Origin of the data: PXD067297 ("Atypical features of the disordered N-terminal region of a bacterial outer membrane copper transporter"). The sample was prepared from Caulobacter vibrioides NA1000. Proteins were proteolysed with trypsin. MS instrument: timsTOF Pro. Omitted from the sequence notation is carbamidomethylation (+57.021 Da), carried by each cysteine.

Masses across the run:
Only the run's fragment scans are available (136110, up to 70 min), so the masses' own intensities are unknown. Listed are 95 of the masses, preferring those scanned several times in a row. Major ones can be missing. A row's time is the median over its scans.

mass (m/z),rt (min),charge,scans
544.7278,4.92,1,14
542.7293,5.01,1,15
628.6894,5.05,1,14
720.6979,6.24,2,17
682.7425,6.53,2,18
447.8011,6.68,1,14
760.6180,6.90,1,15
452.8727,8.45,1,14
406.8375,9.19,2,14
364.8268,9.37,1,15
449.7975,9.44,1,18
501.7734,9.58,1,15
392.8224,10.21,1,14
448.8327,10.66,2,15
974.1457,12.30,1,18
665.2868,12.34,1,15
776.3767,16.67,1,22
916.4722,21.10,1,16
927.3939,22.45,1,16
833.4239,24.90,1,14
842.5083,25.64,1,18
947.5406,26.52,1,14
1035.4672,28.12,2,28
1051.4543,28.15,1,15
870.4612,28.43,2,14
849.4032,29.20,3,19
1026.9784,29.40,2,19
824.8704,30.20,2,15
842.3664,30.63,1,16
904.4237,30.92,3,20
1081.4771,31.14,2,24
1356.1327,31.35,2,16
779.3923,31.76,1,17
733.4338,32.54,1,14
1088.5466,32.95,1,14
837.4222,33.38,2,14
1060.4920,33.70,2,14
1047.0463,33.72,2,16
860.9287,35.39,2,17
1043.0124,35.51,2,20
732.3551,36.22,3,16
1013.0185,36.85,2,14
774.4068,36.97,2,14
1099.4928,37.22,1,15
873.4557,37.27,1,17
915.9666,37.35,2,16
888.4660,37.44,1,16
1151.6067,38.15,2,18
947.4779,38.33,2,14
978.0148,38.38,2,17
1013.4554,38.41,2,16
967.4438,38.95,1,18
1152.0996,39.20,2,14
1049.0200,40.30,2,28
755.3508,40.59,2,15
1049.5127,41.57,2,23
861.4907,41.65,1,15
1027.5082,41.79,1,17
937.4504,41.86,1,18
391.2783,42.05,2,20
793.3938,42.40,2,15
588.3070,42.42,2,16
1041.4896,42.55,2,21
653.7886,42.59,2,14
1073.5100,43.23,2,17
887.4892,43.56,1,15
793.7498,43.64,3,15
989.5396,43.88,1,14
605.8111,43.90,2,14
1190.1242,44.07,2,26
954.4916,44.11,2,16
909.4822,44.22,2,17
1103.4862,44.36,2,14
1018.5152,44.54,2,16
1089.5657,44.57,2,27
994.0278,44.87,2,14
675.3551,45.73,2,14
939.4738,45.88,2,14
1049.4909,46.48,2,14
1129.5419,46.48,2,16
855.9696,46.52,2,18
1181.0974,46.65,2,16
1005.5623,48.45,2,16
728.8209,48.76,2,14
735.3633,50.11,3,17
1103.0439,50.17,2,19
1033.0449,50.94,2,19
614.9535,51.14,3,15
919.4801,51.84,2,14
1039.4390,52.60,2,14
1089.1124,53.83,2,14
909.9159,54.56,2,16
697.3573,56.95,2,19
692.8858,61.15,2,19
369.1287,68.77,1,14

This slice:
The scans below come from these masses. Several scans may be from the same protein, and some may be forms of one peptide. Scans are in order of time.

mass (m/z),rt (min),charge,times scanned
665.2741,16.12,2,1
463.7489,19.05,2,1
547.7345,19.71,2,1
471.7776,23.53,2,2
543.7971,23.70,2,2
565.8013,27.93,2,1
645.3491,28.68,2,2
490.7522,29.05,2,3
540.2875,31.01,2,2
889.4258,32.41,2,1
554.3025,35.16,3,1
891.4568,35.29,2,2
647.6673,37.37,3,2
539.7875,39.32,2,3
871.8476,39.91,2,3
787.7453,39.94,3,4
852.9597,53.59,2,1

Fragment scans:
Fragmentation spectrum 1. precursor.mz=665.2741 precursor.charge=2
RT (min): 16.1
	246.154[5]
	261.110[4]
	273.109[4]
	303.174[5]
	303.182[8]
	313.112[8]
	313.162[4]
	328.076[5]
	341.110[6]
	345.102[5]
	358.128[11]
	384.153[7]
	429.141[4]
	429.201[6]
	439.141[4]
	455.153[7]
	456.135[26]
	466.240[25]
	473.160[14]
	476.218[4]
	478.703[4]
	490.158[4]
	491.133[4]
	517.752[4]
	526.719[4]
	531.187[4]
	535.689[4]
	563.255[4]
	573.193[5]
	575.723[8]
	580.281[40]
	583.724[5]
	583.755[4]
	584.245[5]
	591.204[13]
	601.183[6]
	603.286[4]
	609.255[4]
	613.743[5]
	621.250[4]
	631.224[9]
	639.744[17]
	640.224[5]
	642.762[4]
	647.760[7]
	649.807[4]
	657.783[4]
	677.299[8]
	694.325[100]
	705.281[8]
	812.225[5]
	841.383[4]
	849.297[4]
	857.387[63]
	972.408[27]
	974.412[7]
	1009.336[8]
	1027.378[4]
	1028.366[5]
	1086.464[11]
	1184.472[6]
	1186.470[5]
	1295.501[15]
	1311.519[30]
Top candidate: GADNDYNNYGAR
Estimated confidence: confident
Source protein: TonB-dependent receptor (CCNA_00858, A0A0H3C6P3)
What each peak is: 246.154 (y2) | 303.174 (y3) | 341.110 (b4-NH3) | 345.102 (internal DND) | 429.201 (y7^2) | 455.153 (b5-H2O) | 456.135 (b5-NH3) | 466.240 (y4) | 473.160 (b5) | 563.255 (y5-NH3) | 580.281 (y5) | 677.299 (y6-NH3) | 694.325 (y6) | 857.387 (y7) | 972.408 (y8) | 1027.378 (b9) | 1086.464 (y9) | 1184.472 (y10-NH3)

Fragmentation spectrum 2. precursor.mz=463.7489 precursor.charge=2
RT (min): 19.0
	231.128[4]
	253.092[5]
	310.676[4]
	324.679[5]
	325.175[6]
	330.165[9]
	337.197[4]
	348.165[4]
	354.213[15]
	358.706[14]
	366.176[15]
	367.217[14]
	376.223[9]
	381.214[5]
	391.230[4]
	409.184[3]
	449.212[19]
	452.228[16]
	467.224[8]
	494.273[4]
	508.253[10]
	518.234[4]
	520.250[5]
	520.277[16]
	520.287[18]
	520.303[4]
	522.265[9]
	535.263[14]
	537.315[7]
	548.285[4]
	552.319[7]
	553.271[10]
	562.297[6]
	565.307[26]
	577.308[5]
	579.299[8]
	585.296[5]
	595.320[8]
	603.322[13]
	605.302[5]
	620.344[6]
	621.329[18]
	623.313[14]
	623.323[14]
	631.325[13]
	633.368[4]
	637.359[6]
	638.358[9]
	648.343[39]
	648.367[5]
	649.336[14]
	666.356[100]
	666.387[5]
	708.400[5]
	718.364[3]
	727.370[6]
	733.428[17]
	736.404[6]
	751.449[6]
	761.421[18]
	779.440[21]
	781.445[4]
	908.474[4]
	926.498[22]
Top candidate: AKHDLTIE
Estimated confidence: confident
Source protein: thioredoxin-dependent peroxiredoxin (CCNA_01947, A0A0H3CAR2)
What each peak is: 324.679 (b6-H2O^2) | 330.165 (internal DLT) | 337.197 (b3) | 366.176 (internal HDL) | 381.214 (b7-H2O^2) | 452.228 (b4) | 467.224 (internal HDLT) | 494.273 (internal KHDL) | 537.315 (a5) | 548.285 (b5-NH3) | 565.307 (b5) | 638.358 (a6) | 648.343 (b6-H2O) | 649.336 (b6-NH3) | 666.356 (b6) | 751.449 (a7) | 761.421 (b7-H2O) | 779.440 (b7) | 926.498 (precursor)

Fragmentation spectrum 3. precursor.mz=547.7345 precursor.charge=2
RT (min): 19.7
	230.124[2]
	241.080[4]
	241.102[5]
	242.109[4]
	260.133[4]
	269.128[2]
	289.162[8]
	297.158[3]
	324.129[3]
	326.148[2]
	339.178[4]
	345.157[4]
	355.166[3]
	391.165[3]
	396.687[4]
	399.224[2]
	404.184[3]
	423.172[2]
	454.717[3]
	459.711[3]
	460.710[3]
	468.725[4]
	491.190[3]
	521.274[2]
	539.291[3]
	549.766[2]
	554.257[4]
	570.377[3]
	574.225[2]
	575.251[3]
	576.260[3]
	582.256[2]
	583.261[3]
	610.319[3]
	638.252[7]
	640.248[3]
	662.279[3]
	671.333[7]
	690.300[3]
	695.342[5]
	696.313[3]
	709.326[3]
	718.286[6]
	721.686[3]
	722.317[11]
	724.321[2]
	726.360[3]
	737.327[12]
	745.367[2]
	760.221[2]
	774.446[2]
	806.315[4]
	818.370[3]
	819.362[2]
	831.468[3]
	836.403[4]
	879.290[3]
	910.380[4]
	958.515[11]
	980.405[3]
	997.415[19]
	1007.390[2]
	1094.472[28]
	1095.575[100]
Top candidate: PSGMFNGDNR
Estimated confidence: confident
Source protein: TonB-dependent receptor (CCNA_00858, A0A0H3C6P3)
What each peak is: 242.109 (b3) | 289.162 (y2) | 404.184 (y3) | 575.251 (y5) | 722.317 (y6) | 806.315 (b8) | 910.380 (y8) | 980.405 (y9-NH3) | 997.415 (y9)

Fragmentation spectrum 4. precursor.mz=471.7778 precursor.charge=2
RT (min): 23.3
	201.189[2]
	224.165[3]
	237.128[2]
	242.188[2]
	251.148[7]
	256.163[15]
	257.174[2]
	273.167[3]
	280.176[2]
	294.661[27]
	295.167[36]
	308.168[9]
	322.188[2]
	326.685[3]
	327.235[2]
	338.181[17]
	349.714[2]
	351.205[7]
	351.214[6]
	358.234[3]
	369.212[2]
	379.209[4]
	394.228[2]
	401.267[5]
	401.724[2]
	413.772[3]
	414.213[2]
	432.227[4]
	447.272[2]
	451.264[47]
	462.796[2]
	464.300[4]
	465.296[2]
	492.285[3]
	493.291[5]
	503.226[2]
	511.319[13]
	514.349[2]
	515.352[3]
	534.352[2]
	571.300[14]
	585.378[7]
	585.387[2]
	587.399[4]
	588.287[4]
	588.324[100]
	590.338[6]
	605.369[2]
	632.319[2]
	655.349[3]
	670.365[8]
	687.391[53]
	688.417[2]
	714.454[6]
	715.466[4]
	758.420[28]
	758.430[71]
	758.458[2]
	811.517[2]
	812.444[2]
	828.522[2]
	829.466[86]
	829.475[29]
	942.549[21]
Top candidate: LAAVHIYR
Estimated confidence: confident
Source protein: 3-demethoxyubiquinol 3-hydroxylase (coq7, A0A0H3C8N7)
What each peak is: 251.148 (internal HI) | 256.163 (b3) | 294.661 (y4^2) | 308.168 (internal AVH) | 338.181 (y2) | 379.209 (internal AAVH) | 414.213 (internal HIY) | 451.264 (y3) | 492.285 (b5) | 571.300 (y4-NH3) | 588.324 (y4) | 605.369 (b6) | 670.365 (y5-NH3) | 687.391 (y5) | 758.430 (y6) | 812.444 (y7-NH3) | 829.466 (y7) | 942.549 (precursor)

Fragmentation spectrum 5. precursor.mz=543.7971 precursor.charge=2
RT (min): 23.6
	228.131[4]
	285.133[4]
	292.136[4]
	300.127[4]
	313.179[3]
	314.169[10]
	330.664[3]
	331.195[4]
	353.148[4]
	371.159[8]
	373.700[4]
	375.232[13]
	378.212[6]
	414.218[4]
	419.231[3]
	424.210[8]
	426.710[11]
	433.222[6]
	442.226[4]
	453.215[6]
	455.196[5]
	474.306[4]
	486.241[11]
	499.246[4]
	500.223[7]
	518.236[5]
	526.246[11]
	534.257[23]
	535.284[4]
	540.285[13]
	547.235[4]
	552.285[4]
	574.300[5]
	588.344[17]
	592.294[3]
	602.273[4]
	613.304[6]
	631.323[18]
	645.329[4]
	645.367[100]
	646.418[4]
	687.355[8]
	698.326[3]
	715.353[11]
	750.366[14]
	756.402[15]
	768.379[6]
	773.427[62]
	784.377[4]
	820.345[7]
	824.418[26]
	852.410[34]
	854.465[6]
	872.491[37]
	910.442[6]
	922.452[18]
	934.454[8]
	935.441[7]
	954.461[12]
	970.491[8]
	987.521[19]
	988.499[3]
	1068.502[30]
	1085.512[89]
Top candidate: VDVQGNVSLR
Estimated confidence: confident
Source protein: TonB-dependent receptor (CCNA_00858, A0A0H3C6P3)
What each peak is: 300.127 (internal QGN) | 314.169 (b3) | 375.232 (y3) | 378.212 (y7-H2O^2) | 442.226 (b4) | 474.306 (y4) | 499.246 (b5) | 535.284 (precursor-NH3^2) | 588.344 (y5) | 613.304 (b6) | 645.367 (y6) | 756.402 (y7-NH3) | 773.427 (y7) | 872.491 (y8) | 970.491 (y9-NH3) | 987.521 (y9)

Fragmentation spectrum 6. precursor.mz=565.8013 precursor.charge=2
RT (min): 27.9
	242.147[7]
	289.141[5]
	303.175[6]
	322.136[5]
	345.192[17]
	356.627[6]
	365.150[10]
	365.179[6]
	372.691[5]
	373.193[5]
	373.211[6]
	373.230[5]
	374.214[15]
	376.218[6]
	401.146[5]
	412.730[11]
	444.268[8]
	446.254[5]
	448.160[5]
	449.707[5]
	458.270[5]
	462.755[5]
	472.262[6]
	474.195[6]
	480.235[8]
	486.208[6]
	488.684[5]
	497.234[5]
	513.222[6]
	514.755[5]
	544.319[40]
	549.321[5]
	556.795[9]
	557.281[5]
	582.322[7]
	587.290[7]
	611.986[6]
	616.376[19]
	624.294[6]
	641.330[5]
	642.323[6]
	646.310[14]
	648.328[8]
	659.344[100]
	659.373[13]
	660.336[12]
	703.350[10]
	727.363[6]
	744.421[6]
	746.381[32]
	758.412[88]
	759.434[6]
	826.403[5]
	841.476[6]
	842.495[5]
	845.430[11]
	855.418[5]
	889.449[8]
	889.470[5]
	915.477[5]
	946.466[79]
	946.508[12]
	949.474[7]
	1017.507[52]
Top candidate: IAGMVDGLAQR
Estimated confidence: confident
Source protein: Cytochrome c-type biogenesis protein ccmI (CCNA_02850, A0A0H3CBP2)
What each peak is: 242.147 (b3) | 303.175 (y2) | 345.192 (a4) | 373.193 (b4) | 374.214 (y3) | 472.262 (b5) | 544.319 (y5) | 556.795 (precursor-H2O^2) | 557.281 (precursor-NH3^2) | 587.290 (b6) | 641.330 (y6-H2O) | 642.323 (y6-NH3) | 659.344 (y6) | 758.412 (y7) | 889.449 (y8) | 946.466 (y9) | 1017.507 (y10)

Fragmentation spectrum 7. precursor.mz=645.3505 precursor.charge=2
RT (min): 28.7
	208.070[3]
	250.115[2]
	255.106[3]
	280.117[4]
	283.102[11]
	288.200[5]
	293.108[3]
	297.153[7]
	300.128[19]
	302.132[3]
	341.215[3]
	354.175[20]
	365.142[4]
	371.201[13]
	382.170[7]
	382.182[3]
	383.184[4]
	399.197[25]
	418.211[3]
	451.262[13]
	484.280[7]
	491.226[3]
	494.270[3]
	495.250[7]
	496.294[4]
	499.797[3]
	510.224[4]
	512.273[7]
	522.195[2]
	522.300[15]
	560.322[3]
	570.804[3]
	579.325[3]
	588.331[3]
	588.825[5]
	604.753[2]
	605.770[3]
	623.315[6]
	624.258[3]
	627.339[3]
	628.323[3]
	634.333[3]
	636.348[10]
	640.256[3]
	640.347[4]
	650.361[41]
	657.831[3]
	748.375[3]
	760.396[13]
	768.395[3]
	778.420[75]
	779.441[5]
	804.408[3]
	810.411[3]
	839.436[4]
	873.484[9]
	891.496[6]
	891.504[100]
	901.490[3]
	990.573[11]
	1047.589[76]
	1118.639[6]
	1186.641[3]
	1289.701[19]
Top candidate: NGAGVIQQAYLR
Estimated confidence: confident
Source protein: TonB-dependent receptor (CCNA_00858, A0A0H3C6P3)
What each peak is: 283.102 (b4-NH3) | 288.200 (y2) | 300.128 (b4) | 341.215 (internal VIQ) | 371.201 (a5) | 382.170 (b5-NH3) | 399.197 (b5) | 451.262 (y3) | 491.226 (internal QQAY) | 494.270 (b6-H2O) | 495.250 (b6-NH3) | 512.273 (b6) | 522.300 (y4) | 588.331 (y11^2) | 623.315 (b7-NH3) | 636.348 (precursor-H2O^2) | 640.347 (b7) | 650.361 (y5) | 768.395 (b8) | 778.420 (y6) | 839.436 (b9) | 891.504 (y7) | 990.573 (y8) | 1047.589 (y9) | 1118.639 (y10) | 1289.701 (precursor)

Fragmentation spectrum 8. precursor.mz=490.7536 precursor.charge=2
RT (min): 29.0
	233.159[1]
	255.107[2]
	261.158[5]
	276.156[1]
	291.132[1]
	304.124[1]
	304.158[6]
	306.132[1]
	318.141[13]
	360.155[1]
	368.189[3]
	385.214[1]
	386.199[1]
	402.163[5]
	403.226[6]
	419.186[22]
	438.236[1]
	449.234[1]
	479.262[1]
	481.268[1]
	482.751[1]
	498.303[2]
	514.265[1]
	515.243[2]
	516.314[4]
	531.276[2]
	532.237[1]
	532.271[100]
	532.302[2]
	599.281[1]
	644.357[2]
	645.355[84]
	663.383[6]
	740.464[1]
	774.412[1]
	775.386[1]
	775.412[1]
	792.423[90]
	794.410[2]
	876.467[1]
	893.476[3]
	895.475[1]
Top candidate: STFLIDRE
Estimated confidence: confident
Source protein: thioredoxin-dependent peroxiredoxin (CCNA_01947, A0A0H3CAR2)
What each peak is: 261.158 (internal FL) | 304.158 (y2) | 318.141 (b3-H2O) | 402.163 (y3-NH3) | 419.186 (y3) | 438.236 (y7-H2O^2) | 449.234 (b4) | 498.303 (internal LIDR) | 514.265 (y4-H2O) | 515.243 (y4-NH3) | 532.271 (y4) | 645.355 (y5) | 774.412 (y6-H2O) | 775.386 (y6-NH3) | 792.423 (y6) | 893.476 (y7)

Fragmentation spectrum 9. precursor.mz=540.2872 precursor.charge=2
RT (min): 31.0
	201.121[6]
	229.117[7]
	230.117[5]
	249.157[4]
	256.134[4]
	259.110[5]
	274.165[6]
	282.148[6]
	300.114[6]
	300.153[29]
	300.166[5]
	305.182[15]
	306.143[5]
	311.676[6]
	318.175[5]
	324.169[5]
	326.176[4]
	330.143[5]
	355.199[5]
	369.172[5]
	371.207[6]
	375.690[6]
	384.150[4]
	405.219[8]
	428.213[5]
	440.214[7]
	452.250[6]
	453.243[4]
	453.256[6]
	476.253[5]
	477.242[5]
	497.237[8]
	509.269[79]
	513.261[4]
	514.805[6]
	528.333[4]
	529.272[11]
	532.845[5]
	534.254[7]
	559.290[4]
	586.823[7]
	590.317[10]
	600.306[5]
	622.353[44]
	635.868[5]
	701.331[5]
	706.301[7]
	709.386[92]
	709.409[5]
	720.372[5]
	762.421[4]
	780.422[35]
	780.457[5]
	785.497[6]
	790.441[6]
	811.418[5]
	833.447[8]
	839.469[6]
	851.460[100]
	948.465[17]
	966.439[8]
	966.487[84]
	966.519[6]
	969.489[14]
Top candidate: IDAASLGFTGK
Estimated confidence: confident
Source protein: TonB-dependent receptor (CCNA_00858, A0A0H3C6P3)
What each peak is: 201.121 (a2) | 229.117 (b2) | 282.148 (b3-H2O) | 300.153 (b3) | 305.182 (y3) | 306.143 (internal GFT) | 311.676 (y6^2) | 355.199 (y7^2) | 440.214 (b5-H2O) | 452.250 (y4) | 509.269 (y5) | 622.353 (y6) | 709.386 (y7) | 762.421 (y8-H2O) | 780.422 (y8) | 833.447 (y9-H2O) | 851.460 (y9) | 948.465 (y10-H2O) | 966.487 (y10)

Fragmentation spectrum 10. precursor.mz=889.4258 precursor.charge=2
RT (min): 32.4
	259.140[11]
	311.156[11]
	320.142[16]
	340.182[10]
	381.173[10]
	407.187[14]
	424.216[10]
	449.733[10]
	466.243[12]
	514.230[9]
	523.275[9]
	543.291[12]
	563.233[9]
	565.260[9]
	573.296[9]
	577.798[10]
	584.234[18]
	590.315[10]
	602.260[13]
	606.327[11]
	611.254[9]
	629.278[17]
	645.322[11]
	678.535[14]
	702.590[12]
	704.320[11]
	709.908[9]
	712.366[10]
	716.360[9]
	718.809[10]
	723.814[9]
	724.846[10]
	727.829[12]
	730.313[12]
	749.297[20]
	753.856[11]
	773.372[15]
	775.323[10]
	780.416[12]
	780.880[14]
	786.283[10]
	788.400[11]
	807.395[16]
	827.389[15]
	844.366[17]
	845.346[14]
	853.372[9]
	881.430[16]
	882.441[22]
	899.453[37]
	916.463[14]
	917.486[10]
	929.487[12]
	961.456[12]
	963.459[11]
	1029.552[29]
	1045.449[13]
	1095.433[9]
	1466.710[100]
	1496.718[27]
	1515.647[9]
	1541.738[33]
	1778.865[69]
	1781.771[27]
Top candidate: QSLSATGATVLDADQTAE
Estimated confidence: leaning
Source protein: TonB-dependent receptor (CCNA_00858, A0A0H3C6P3), if the peptide is right
What each peak is: 320.142 (y3) | 563.233 (y5) | 645.322 (b7) | 716.360 (b8) | 749.297 (y7) | 844.366 (y8-H2O) | 845.346 (y8-NH3) | 899.453 (b10-NH3) | 916.463 (b10) | 961.456 (y9) | 1029.552 (b11) | 1045.449 (y10-NH3) | 1541.738 (b16-H2O)

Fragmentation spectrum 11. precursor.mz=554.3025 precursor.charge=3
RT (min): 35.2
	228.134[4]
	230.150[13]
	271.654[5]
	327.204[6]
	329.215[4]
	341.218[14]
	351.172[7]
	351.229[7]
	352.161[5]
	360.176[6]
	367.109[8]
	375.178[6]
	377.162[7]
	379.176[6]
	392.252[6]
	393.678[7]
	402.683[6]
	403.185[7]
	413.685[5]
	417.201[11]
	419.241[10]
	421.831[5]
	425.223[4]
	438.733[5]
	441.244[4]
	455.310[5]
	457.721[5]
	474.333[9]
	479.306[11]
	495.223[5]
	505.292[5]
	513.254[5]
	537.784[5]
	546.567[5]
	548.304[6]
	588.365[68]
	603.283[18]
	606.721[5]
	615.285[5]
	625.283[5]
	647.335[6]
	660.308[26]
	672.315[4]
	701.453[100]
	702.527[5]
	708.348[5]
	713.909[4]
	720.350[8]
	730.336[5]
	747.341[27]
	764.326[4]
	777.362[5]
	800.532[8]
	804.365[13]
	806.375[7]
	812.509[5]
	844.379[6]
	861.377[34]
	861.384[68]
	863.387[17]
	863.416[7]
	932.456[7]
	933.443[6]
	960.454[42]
Top candidate: AYRPDGSGGVINLITK
Estimated confidence: confident
Source protein: TonB-dependent receptor (CCNA_00858, A0A0H3C6P3)
What each peak is: 228.134 (internal IN) | 230.150 (y2-H2O) | 327.204 (internal VIN) | 341.218 (internal INL) | 351.229 (y6^2) | 392.252 (y7-NH3^2) | 393.678 (b8-H2O^2) | 402.683 (b8^2) | 474.333 (y4) | 548.304 (precursor-H2O^3) | 588.365 (y5) | 603.283 (b5) | 660.308 (b6) | 701.453 (y6) | 713.909 (y14^2) | 747.341 (b7) | 800.532 (y7) | 804.365 (b8) | 861.384 (b9) | 932.456 (a10) | 960.454 (b10)

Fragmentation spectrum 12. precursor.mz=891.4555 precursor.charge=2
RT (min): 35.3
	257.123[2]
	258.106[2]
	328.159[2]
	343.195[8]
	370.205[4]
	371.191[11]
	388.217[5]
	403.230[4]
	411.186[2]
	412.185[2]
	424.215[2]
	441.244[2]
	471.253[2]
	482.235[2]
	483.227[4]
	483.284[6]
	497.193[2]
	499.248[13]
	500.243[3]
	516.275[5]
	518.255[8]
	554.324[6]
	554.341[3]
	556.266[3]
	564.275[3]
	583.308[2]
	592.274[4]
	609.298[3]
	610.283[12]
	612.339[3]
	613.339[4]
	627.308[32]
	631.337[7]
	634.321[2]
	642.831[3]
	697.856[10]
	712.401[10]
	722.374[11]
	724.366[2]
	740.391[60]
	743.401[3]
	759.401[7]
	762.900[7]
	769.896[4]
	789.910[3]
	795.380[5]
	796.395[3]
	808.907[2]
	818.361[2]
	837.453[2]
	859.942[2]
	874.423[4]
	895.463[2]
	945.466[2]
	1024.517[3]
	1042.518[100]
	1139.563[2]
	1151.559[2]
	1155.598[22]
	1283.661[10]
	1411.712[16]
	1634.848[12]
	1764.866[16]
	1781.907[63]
Top candidate: ADALQQLPADQIDRVE
Estimated confidence: confident
Source protein: TonB-dependent receptor (CCNA_00858, A0A0H3C6P3)
What each peak is: 257.123 (internal QQ) | 258.106 (b3) | 343.195 (a4) | 370.205 (internal LQQ) | 371.191 (b4) | 403.230 (y3) | 441.244 (internal ALQQ) | 471.253 (a5) | 499.248 (b5) | 500.243 (y4-H2O) | 518.255 (y4) | 609.298 (b6-H2O) | 610.283 (b6-NH3) | 613.339 (y5-H2O) | 627.308 (b6) | 631.337 (y5) | 697.856 (y12-NH3^2) | 712.401 (a7) | 722.374 (b7-H2O) | 740.391 (b7) | 759.401 (y6) | 762.900 (y13^2) | 789.910 (y14-NH3^2) | 808.907 (b15-H2O^2) | 837.453 (b8) | 874.423 (y7) | 945.466 (y8) | 1024.517 (y9-H2O) | 1042.518 (y9) | 1151.559 (b11) | 1155.598 (y10) | 1283.661 (y11) | 1411.712 (y12) | 1634.848 (b15) | 1781.907 (precursor)

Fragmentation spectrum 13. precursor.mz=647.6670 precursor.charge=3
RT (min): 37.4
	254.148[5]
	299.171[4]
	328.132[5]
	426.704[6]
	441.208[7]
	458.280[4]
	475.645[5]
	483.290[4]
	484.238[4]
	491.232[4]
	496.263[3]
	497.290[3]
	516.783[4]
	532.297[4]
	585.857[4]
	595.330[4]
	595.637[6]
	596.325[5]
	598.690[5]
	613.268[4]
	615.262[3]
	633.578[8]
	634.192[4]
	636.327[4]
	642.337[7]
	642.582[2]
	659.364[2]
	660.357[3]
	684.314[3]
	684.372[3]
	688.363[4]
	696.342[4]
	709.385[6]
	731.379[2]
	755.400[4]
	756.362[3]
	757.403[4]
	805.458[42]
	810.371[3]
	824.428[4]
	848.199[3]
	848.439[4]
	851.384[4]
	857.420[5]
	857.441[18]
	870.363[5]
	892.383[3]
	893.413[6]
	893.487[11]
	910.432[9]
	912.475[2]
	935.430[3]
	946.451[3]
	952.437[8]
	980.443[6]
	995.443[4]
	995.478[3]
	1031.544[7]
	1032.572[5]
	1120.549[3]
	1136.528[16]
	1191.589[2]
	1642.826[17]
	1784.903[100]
Top candidate: GVAAERPNDPEPLVFMAK
Estimated confidence: fairly confident
Source protein: Cytochrome c-type biogenesis protein ccmI (CCNA_02850, A0A0H3CBP2)
What each peak is: 299.171 (b4) | 496.263 (y4) | 595.330 (y5) | 595.637 (y16^3) | 757.403 (y13^2) | 805.458 (y7) | 848.439 (y15-H2O^2) | 857.441 (y15^2) | 893.413 (b9-NH3) | 910.432 (b9) | 1031.544 (y9) | 1136.528 (b11) | 1642.826 (y14) | 1784.903 (y16)

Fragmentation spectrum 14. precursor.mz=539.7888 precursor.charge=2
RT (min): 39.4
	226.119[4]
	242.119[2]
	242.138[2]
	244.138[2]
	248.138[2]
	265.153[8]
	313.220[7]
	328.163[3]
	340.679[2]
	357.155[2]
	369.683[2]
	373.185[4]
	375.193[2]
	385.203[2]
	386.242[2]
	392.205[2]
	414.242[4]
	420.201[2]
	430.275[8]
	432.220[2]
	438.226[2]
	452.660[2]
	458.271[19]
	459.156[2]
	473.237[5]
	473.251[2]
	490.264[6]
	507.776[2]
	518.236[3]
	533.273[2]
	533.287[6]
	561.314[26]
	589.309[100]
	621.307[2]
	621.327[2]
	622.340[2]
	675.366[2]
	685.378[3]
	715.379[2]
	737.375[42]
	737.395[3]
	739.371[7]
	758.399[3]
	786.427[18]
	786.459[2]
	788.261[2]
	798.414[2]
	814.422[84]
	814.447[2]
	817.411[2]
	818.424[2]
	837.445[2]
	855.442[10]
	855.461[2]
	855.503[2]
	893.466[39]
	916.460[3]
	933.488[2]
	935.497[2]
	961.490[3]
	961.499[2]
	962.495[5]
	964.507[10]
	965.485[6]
Top candidate: RSTIMPQFV
Estimated confidence: confident
Source protein: Small ribosomal subunit protein uS19 (rpsS, B8H4D8)
What each peak is: 226.119 (internal PQ) | 244.138 (b2) | 265.153 (y2) | 328.163 (b3-NH3) | 373.185 (internal PQF) | 430.275 (a4) | 458.271 (b4) | 473.237 (y4-NH3) | 490.264 (y4) | 561.314 (a5) | 589.309 (b5) | 621.307 (y5) | 786.427 (a7) | 814.422 (b7) | 961.490 (b8)

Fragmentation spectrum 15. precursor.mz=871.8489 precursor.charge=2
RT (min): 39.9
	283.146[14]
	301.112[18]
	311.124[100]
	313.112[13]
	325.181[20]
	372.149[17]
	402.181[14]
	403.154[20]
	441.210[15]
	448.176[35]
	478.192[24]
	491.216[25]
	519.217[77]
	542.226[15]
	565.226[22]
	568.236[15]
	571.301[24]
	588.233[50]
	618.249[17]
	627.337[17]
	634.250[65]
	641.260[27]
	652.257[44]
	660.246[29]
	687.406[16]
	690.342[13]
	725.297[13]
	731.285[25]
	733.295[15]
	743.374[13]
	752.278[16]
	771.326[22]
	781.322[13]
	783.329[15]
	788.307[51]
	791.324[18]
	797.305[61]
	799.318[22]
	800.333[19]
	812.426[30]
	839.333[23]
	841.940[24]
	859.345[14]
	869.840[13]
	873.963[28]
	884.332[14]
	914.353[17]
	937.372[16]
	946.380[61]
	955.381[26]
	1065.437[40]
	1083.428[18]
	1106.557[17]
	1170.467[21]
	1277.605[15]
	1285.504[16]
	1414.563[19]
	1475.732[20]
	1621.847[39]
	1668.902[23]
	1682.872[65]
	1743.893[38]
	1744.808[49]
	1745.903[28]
Top candidate: GGDAFADYSAGASDFYE
Estimated confidence: confident
Source protein: TonB-dependent receptor (CCNA_00858, A0A0H3C6P3)
What each peak is: 301.112 (b4) | 311.124 (y2) | 448.176 (b5) | 519.217 (b6) | 634.250 (b7) | 660.246 (y5) | 731.285 (y6) | 788.307 (y7) | 797.305 (b8) | 859.345 (y8) | 884.332 (b9) | 937.372 (b10-H2O) | 946.380 (y9) | 955.381 (b10) | 1065.437 (b12-H2O) | 1083.428 (b12) | 1170.467 (b13) | 1285.504 (b14) | 1414.563 (b15-H2O)

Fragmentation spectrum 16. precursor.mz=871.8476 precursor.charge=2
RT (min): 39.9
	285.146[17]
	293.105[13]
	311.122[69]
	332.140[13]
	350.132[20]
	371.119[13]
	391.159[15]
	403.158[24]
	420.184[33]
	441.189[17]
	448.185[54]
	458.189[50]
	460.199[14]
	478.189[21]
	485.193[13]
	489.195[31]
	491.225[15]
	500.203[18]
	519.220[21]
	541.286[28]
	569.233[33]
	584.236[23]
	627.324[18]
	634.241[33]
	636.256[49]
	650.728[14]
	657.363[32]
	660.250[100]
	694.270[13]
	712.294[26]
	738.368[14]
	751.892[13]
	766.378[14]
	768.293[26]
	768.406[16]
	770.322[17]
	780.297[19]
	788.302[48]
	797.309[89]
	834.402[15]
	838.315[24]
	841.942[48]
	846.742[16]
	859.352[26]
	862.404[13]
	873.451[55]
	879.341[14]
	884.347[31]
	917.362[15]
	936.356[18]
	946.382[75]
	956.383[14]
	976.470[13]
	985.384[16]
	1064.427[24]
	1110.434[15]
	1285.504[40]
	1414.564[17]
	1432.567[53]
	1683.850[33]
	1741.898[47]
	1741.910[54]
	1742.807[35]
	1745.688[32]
Same precursor as scan 15 and at about the same time. Shared peaks include that scan's b8, b9, b14, y2, y5, y7, y8 and y9.
Top candidate: GGDAFADYSAGASDFYE
Estimated confidence: confident
Source protein: TonB-dependent receptor (CCNA_00858, A0A0H3C6P3)
What each peak is: 311.122 (y2) | 350.132 (internal ADY) | 391.159 (internal GDAF) | 420.184 (a5) | 448.185 (b5) | 458.189 (y3) | 491.225 (a6) | 519.220 (b6) | 634.241 (b7) | 660.250 (y5) | 788.302 (y7) | 797.309 (b8) | 859.352 (y8) | 884.347 (b9) | 946.382 (y9) | 1285.504 (b14) | 1414.564 (b15-H2O) | 1432.567 (b15)

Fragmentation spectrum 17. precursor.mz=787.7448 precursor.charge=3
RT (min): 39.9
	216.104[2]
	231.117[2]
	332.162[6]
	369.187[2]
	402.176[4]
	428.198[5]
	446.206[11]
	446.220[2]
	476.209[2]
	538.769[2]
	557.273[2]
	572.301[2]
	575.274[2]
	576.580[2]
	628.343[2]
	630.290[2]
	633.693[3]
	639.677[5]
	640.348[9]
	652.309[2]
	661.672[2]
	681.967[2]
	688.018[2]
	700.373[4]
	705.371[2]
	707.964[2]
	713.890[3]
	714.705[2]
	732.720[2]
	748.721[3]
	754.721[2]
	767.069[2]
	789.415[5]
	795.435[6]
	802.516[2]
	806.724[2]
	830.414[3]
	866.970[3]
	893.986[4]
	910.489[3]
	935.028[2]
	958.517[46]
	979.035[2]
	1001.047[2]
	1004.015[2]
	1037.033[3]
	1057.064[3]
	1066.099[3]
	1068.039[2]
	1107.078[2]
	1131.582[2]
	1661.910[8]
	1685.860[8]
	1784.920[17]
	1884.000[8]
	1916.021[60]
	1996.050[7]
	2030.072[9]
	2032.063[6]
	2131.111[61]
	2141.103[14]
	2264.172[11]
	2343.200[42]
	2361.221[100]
Top candidate: VMTNPSAAYRPDGSGGVINLITK
Estimated confidence: fairly confident
Source protein: TonB-dependent receptor (CCNA_00858, A0A0H3C6P3)
What each peak is: 231.117 (b2) | 332.162 (b3) | 369.187 (internal RPD) | 428.198 (b4-H2O) | 446.206 (b4) | 630.290 (b6) | 652.309 (b12^2) | 754.721 (y22^3) | 795.435 (y15^2) | 958.517 (y19^2) | 1057.064 (y21-H2O^2) | 1131.582 (y22^2) | 1916.021 (y19) | 2030.072 (y20) | 2131.111 (y21) | 2361.221 (precursor)

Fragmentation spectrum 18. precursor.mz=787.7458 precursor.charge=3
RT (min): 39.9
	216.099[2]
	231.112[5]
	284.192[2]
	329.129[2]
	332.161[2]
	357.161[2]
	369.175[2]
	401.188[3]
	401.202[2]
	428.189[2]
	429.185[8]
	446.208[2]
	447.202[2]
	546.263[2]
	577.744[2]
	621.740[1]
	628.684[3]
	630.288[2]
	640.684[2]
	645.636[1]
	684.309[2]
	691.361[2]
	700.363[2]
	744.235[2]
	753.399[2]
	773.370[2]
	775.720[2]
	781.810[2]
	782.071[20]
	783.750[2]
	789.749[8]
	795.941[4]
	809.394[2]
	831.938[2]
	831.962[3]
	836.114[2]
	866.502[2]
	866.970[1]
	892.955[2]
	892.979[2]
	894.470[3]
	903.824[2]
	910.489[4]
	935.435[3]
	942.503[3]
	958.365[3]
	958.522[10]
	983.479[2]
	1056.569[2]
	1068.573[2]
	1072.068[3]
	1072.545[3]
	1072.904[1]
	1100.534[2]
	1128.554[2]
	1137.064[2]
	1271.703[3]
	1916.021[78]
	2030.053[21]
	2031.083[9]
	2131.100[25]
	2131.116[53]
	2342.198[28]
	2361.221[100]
Same precursor as scan 17 and at about the same time. Recurring here: that scan's b2, b3, b4, b6, y19, y19^2, y20 and y21.
Top candidate: VMTNPSAAYRPDGSGGVINLITK
Estimated confidence: leaning
Source protein: TonB-dependent receptor (CCNA_00858, A0A0H3C6P3), if the peptide is right
What each peak is: 216.099 (internal TN) | 231.112 (b2) | 332.161 (b3) | 428.189 (b4-H2O) | 429.185 (b4-NH3) | 446.208 (b4) | 546.263 (b10^2) | 630.288 (b6) | 684.309 (b7-NH3) | 782.071 (precursor-NH3^3) | 935.435 (b9) | 958.522 (y19^2) | 1916.021 (y19) | 2030.053 (y20) | 2131.116 (y21) | 2361.221 (precursor)

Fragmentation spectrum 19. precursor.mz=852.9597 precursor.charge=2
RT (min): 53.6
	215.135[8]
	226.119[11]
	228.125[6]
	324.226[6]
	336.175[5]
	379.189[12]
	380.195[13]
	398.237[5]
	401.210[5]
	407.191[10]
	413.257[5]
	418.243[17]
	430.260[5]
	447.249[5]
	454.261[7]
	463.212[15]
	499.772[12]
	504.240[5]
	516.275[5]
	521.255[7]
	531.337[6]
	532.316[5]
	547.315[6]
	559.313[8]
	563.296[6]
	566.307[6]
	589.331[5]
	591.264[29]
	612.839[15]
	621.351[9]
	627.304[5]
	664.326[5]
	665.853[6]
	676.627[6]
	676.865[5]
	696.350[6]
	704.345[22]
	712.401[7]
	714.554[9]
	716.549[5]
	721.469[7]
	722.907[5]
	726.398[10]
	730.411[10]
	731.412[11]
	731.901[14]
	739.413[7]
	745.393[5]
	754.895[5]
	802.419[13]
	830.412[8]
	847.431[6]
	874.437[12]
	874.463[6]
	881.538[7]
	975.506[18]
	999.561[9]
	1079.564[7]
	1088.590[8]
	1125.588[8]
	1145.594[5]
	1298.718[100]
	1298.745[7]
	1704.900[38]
Top candidate: ATAYPLLTAVIQAGCR
Estimated confidence: confident
Source protein: 3-demethoxyubiquinol 3-hydroxylase (coq7, A0A0H3C8N7)
What each peak is: 226.119 (b3-H2O) | 324.226 (internal PLL) | 407.191 (b4) | 463.212 (y4) | 504.240 (b5) | 591.264 (y5) | 704.345 (y6) | 712.401 (b7-H2O) | 730.411 (b7) | 874.463 (y8) | 975.506 (y9) | 1088.590 (y10) | 1298.718 (y12) | 1704.900 (precursor)

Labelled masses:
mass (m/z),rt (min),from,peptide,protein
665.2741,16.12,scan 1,GADNDYNNYGAR,TonB-dependent receptor (A0A0H3C6P3)
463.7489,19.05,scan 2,AKHDLTIE,thioredoxin-dependent peroxiredoxin (A0A0H3CAR2)
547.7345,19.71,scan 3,PSGMFNGDNR,TonB-dependent receptor (A0A0H3C6P3)
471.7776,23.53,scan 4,LAAVHIYR,coq7
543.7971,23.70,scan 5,VDVQGNVSLR,TonB-dependent receptor (A0A0H3C6P3)
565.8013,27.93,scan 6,IAGMVDGLAQR,Cytochrome c-type biogenesis protein ccmI (A0A0H3CBP2)
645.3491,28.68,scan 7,NGAGVIQQAYLR,TonB-dependent receptor (A0A0H3C6P3)
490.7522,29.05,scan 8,STFLIDRE,thioredoxin-dependent peroxiredoxin (A0A0H3CAR2)
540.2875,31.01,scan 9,IDAASLGFTGK,TonB-dependent receptor (A0A0H3C6P3)
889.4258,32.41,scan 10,QSLSATGATVLDADQTAE (uncertain),"TonB-dependent receptor (A0A0H3C6P3), if the peptide is right"
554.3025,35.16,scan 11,AYRPDGSGGVINLITK,TonB-dependent receptor (A0A0H3C6P3)
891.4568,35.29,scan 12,ADALQQLPADQIDRVE,TonB-dependent receptor (A0A0H3C6P3)
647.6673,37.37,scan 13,GVAAERPNDPEPLVFMAK,Cytochrome c-type biogenesis protein ccmI (A0A0H3CBP2)
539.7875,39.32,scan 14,RSTIMPQFV,rpsS
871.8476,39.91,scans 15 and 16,GGDAFADYSAGASDFYE,TonB-dependent receptor (A0A0H3C6P3)
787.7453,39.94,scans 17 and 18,VMTNPSAAYRPDGSGGVINLITK,TonB-dependent receptor (A0A0H3C6P3)
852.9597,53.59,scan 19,ATAYPLLTAVIQAGCR,coq7

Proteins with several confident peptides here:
- Scans 1, 3, 5, 7, 9, 11, 12, 15, 16 and 17: 9 peptides of TonB-dependent receptor (CCNA_00858, A0A0H3C6P3). These scans cover residues 97-106, 119-167, 287-298, 340-356, 391-402 and 607-617 of its 737 residues. Scans 10 and 18 may belong here too.
- Scans 2 and 8: 2 peptides of thioredoxin-dependent peroxiredoxin (CCNA_01947, A0A0H3CAR2). These scans cover residues 80-87 and 119-126 of its 153 residues.
- Scans 4 and 19: 2 peptides of 3-demethoxyubiquinol 3-hydroxylase (coq7, A0A0H3C8N7). These scans cover residues 30-37 and 162-177 of its 186 residues.
- Scans 6 and 13: 2 peptides of Cytochrome c-type biogenesis protein ccmI (CCNA_02850, A0A0H3CBP2). These scans cover residues 146-163 and 297-307 of its 370 residues.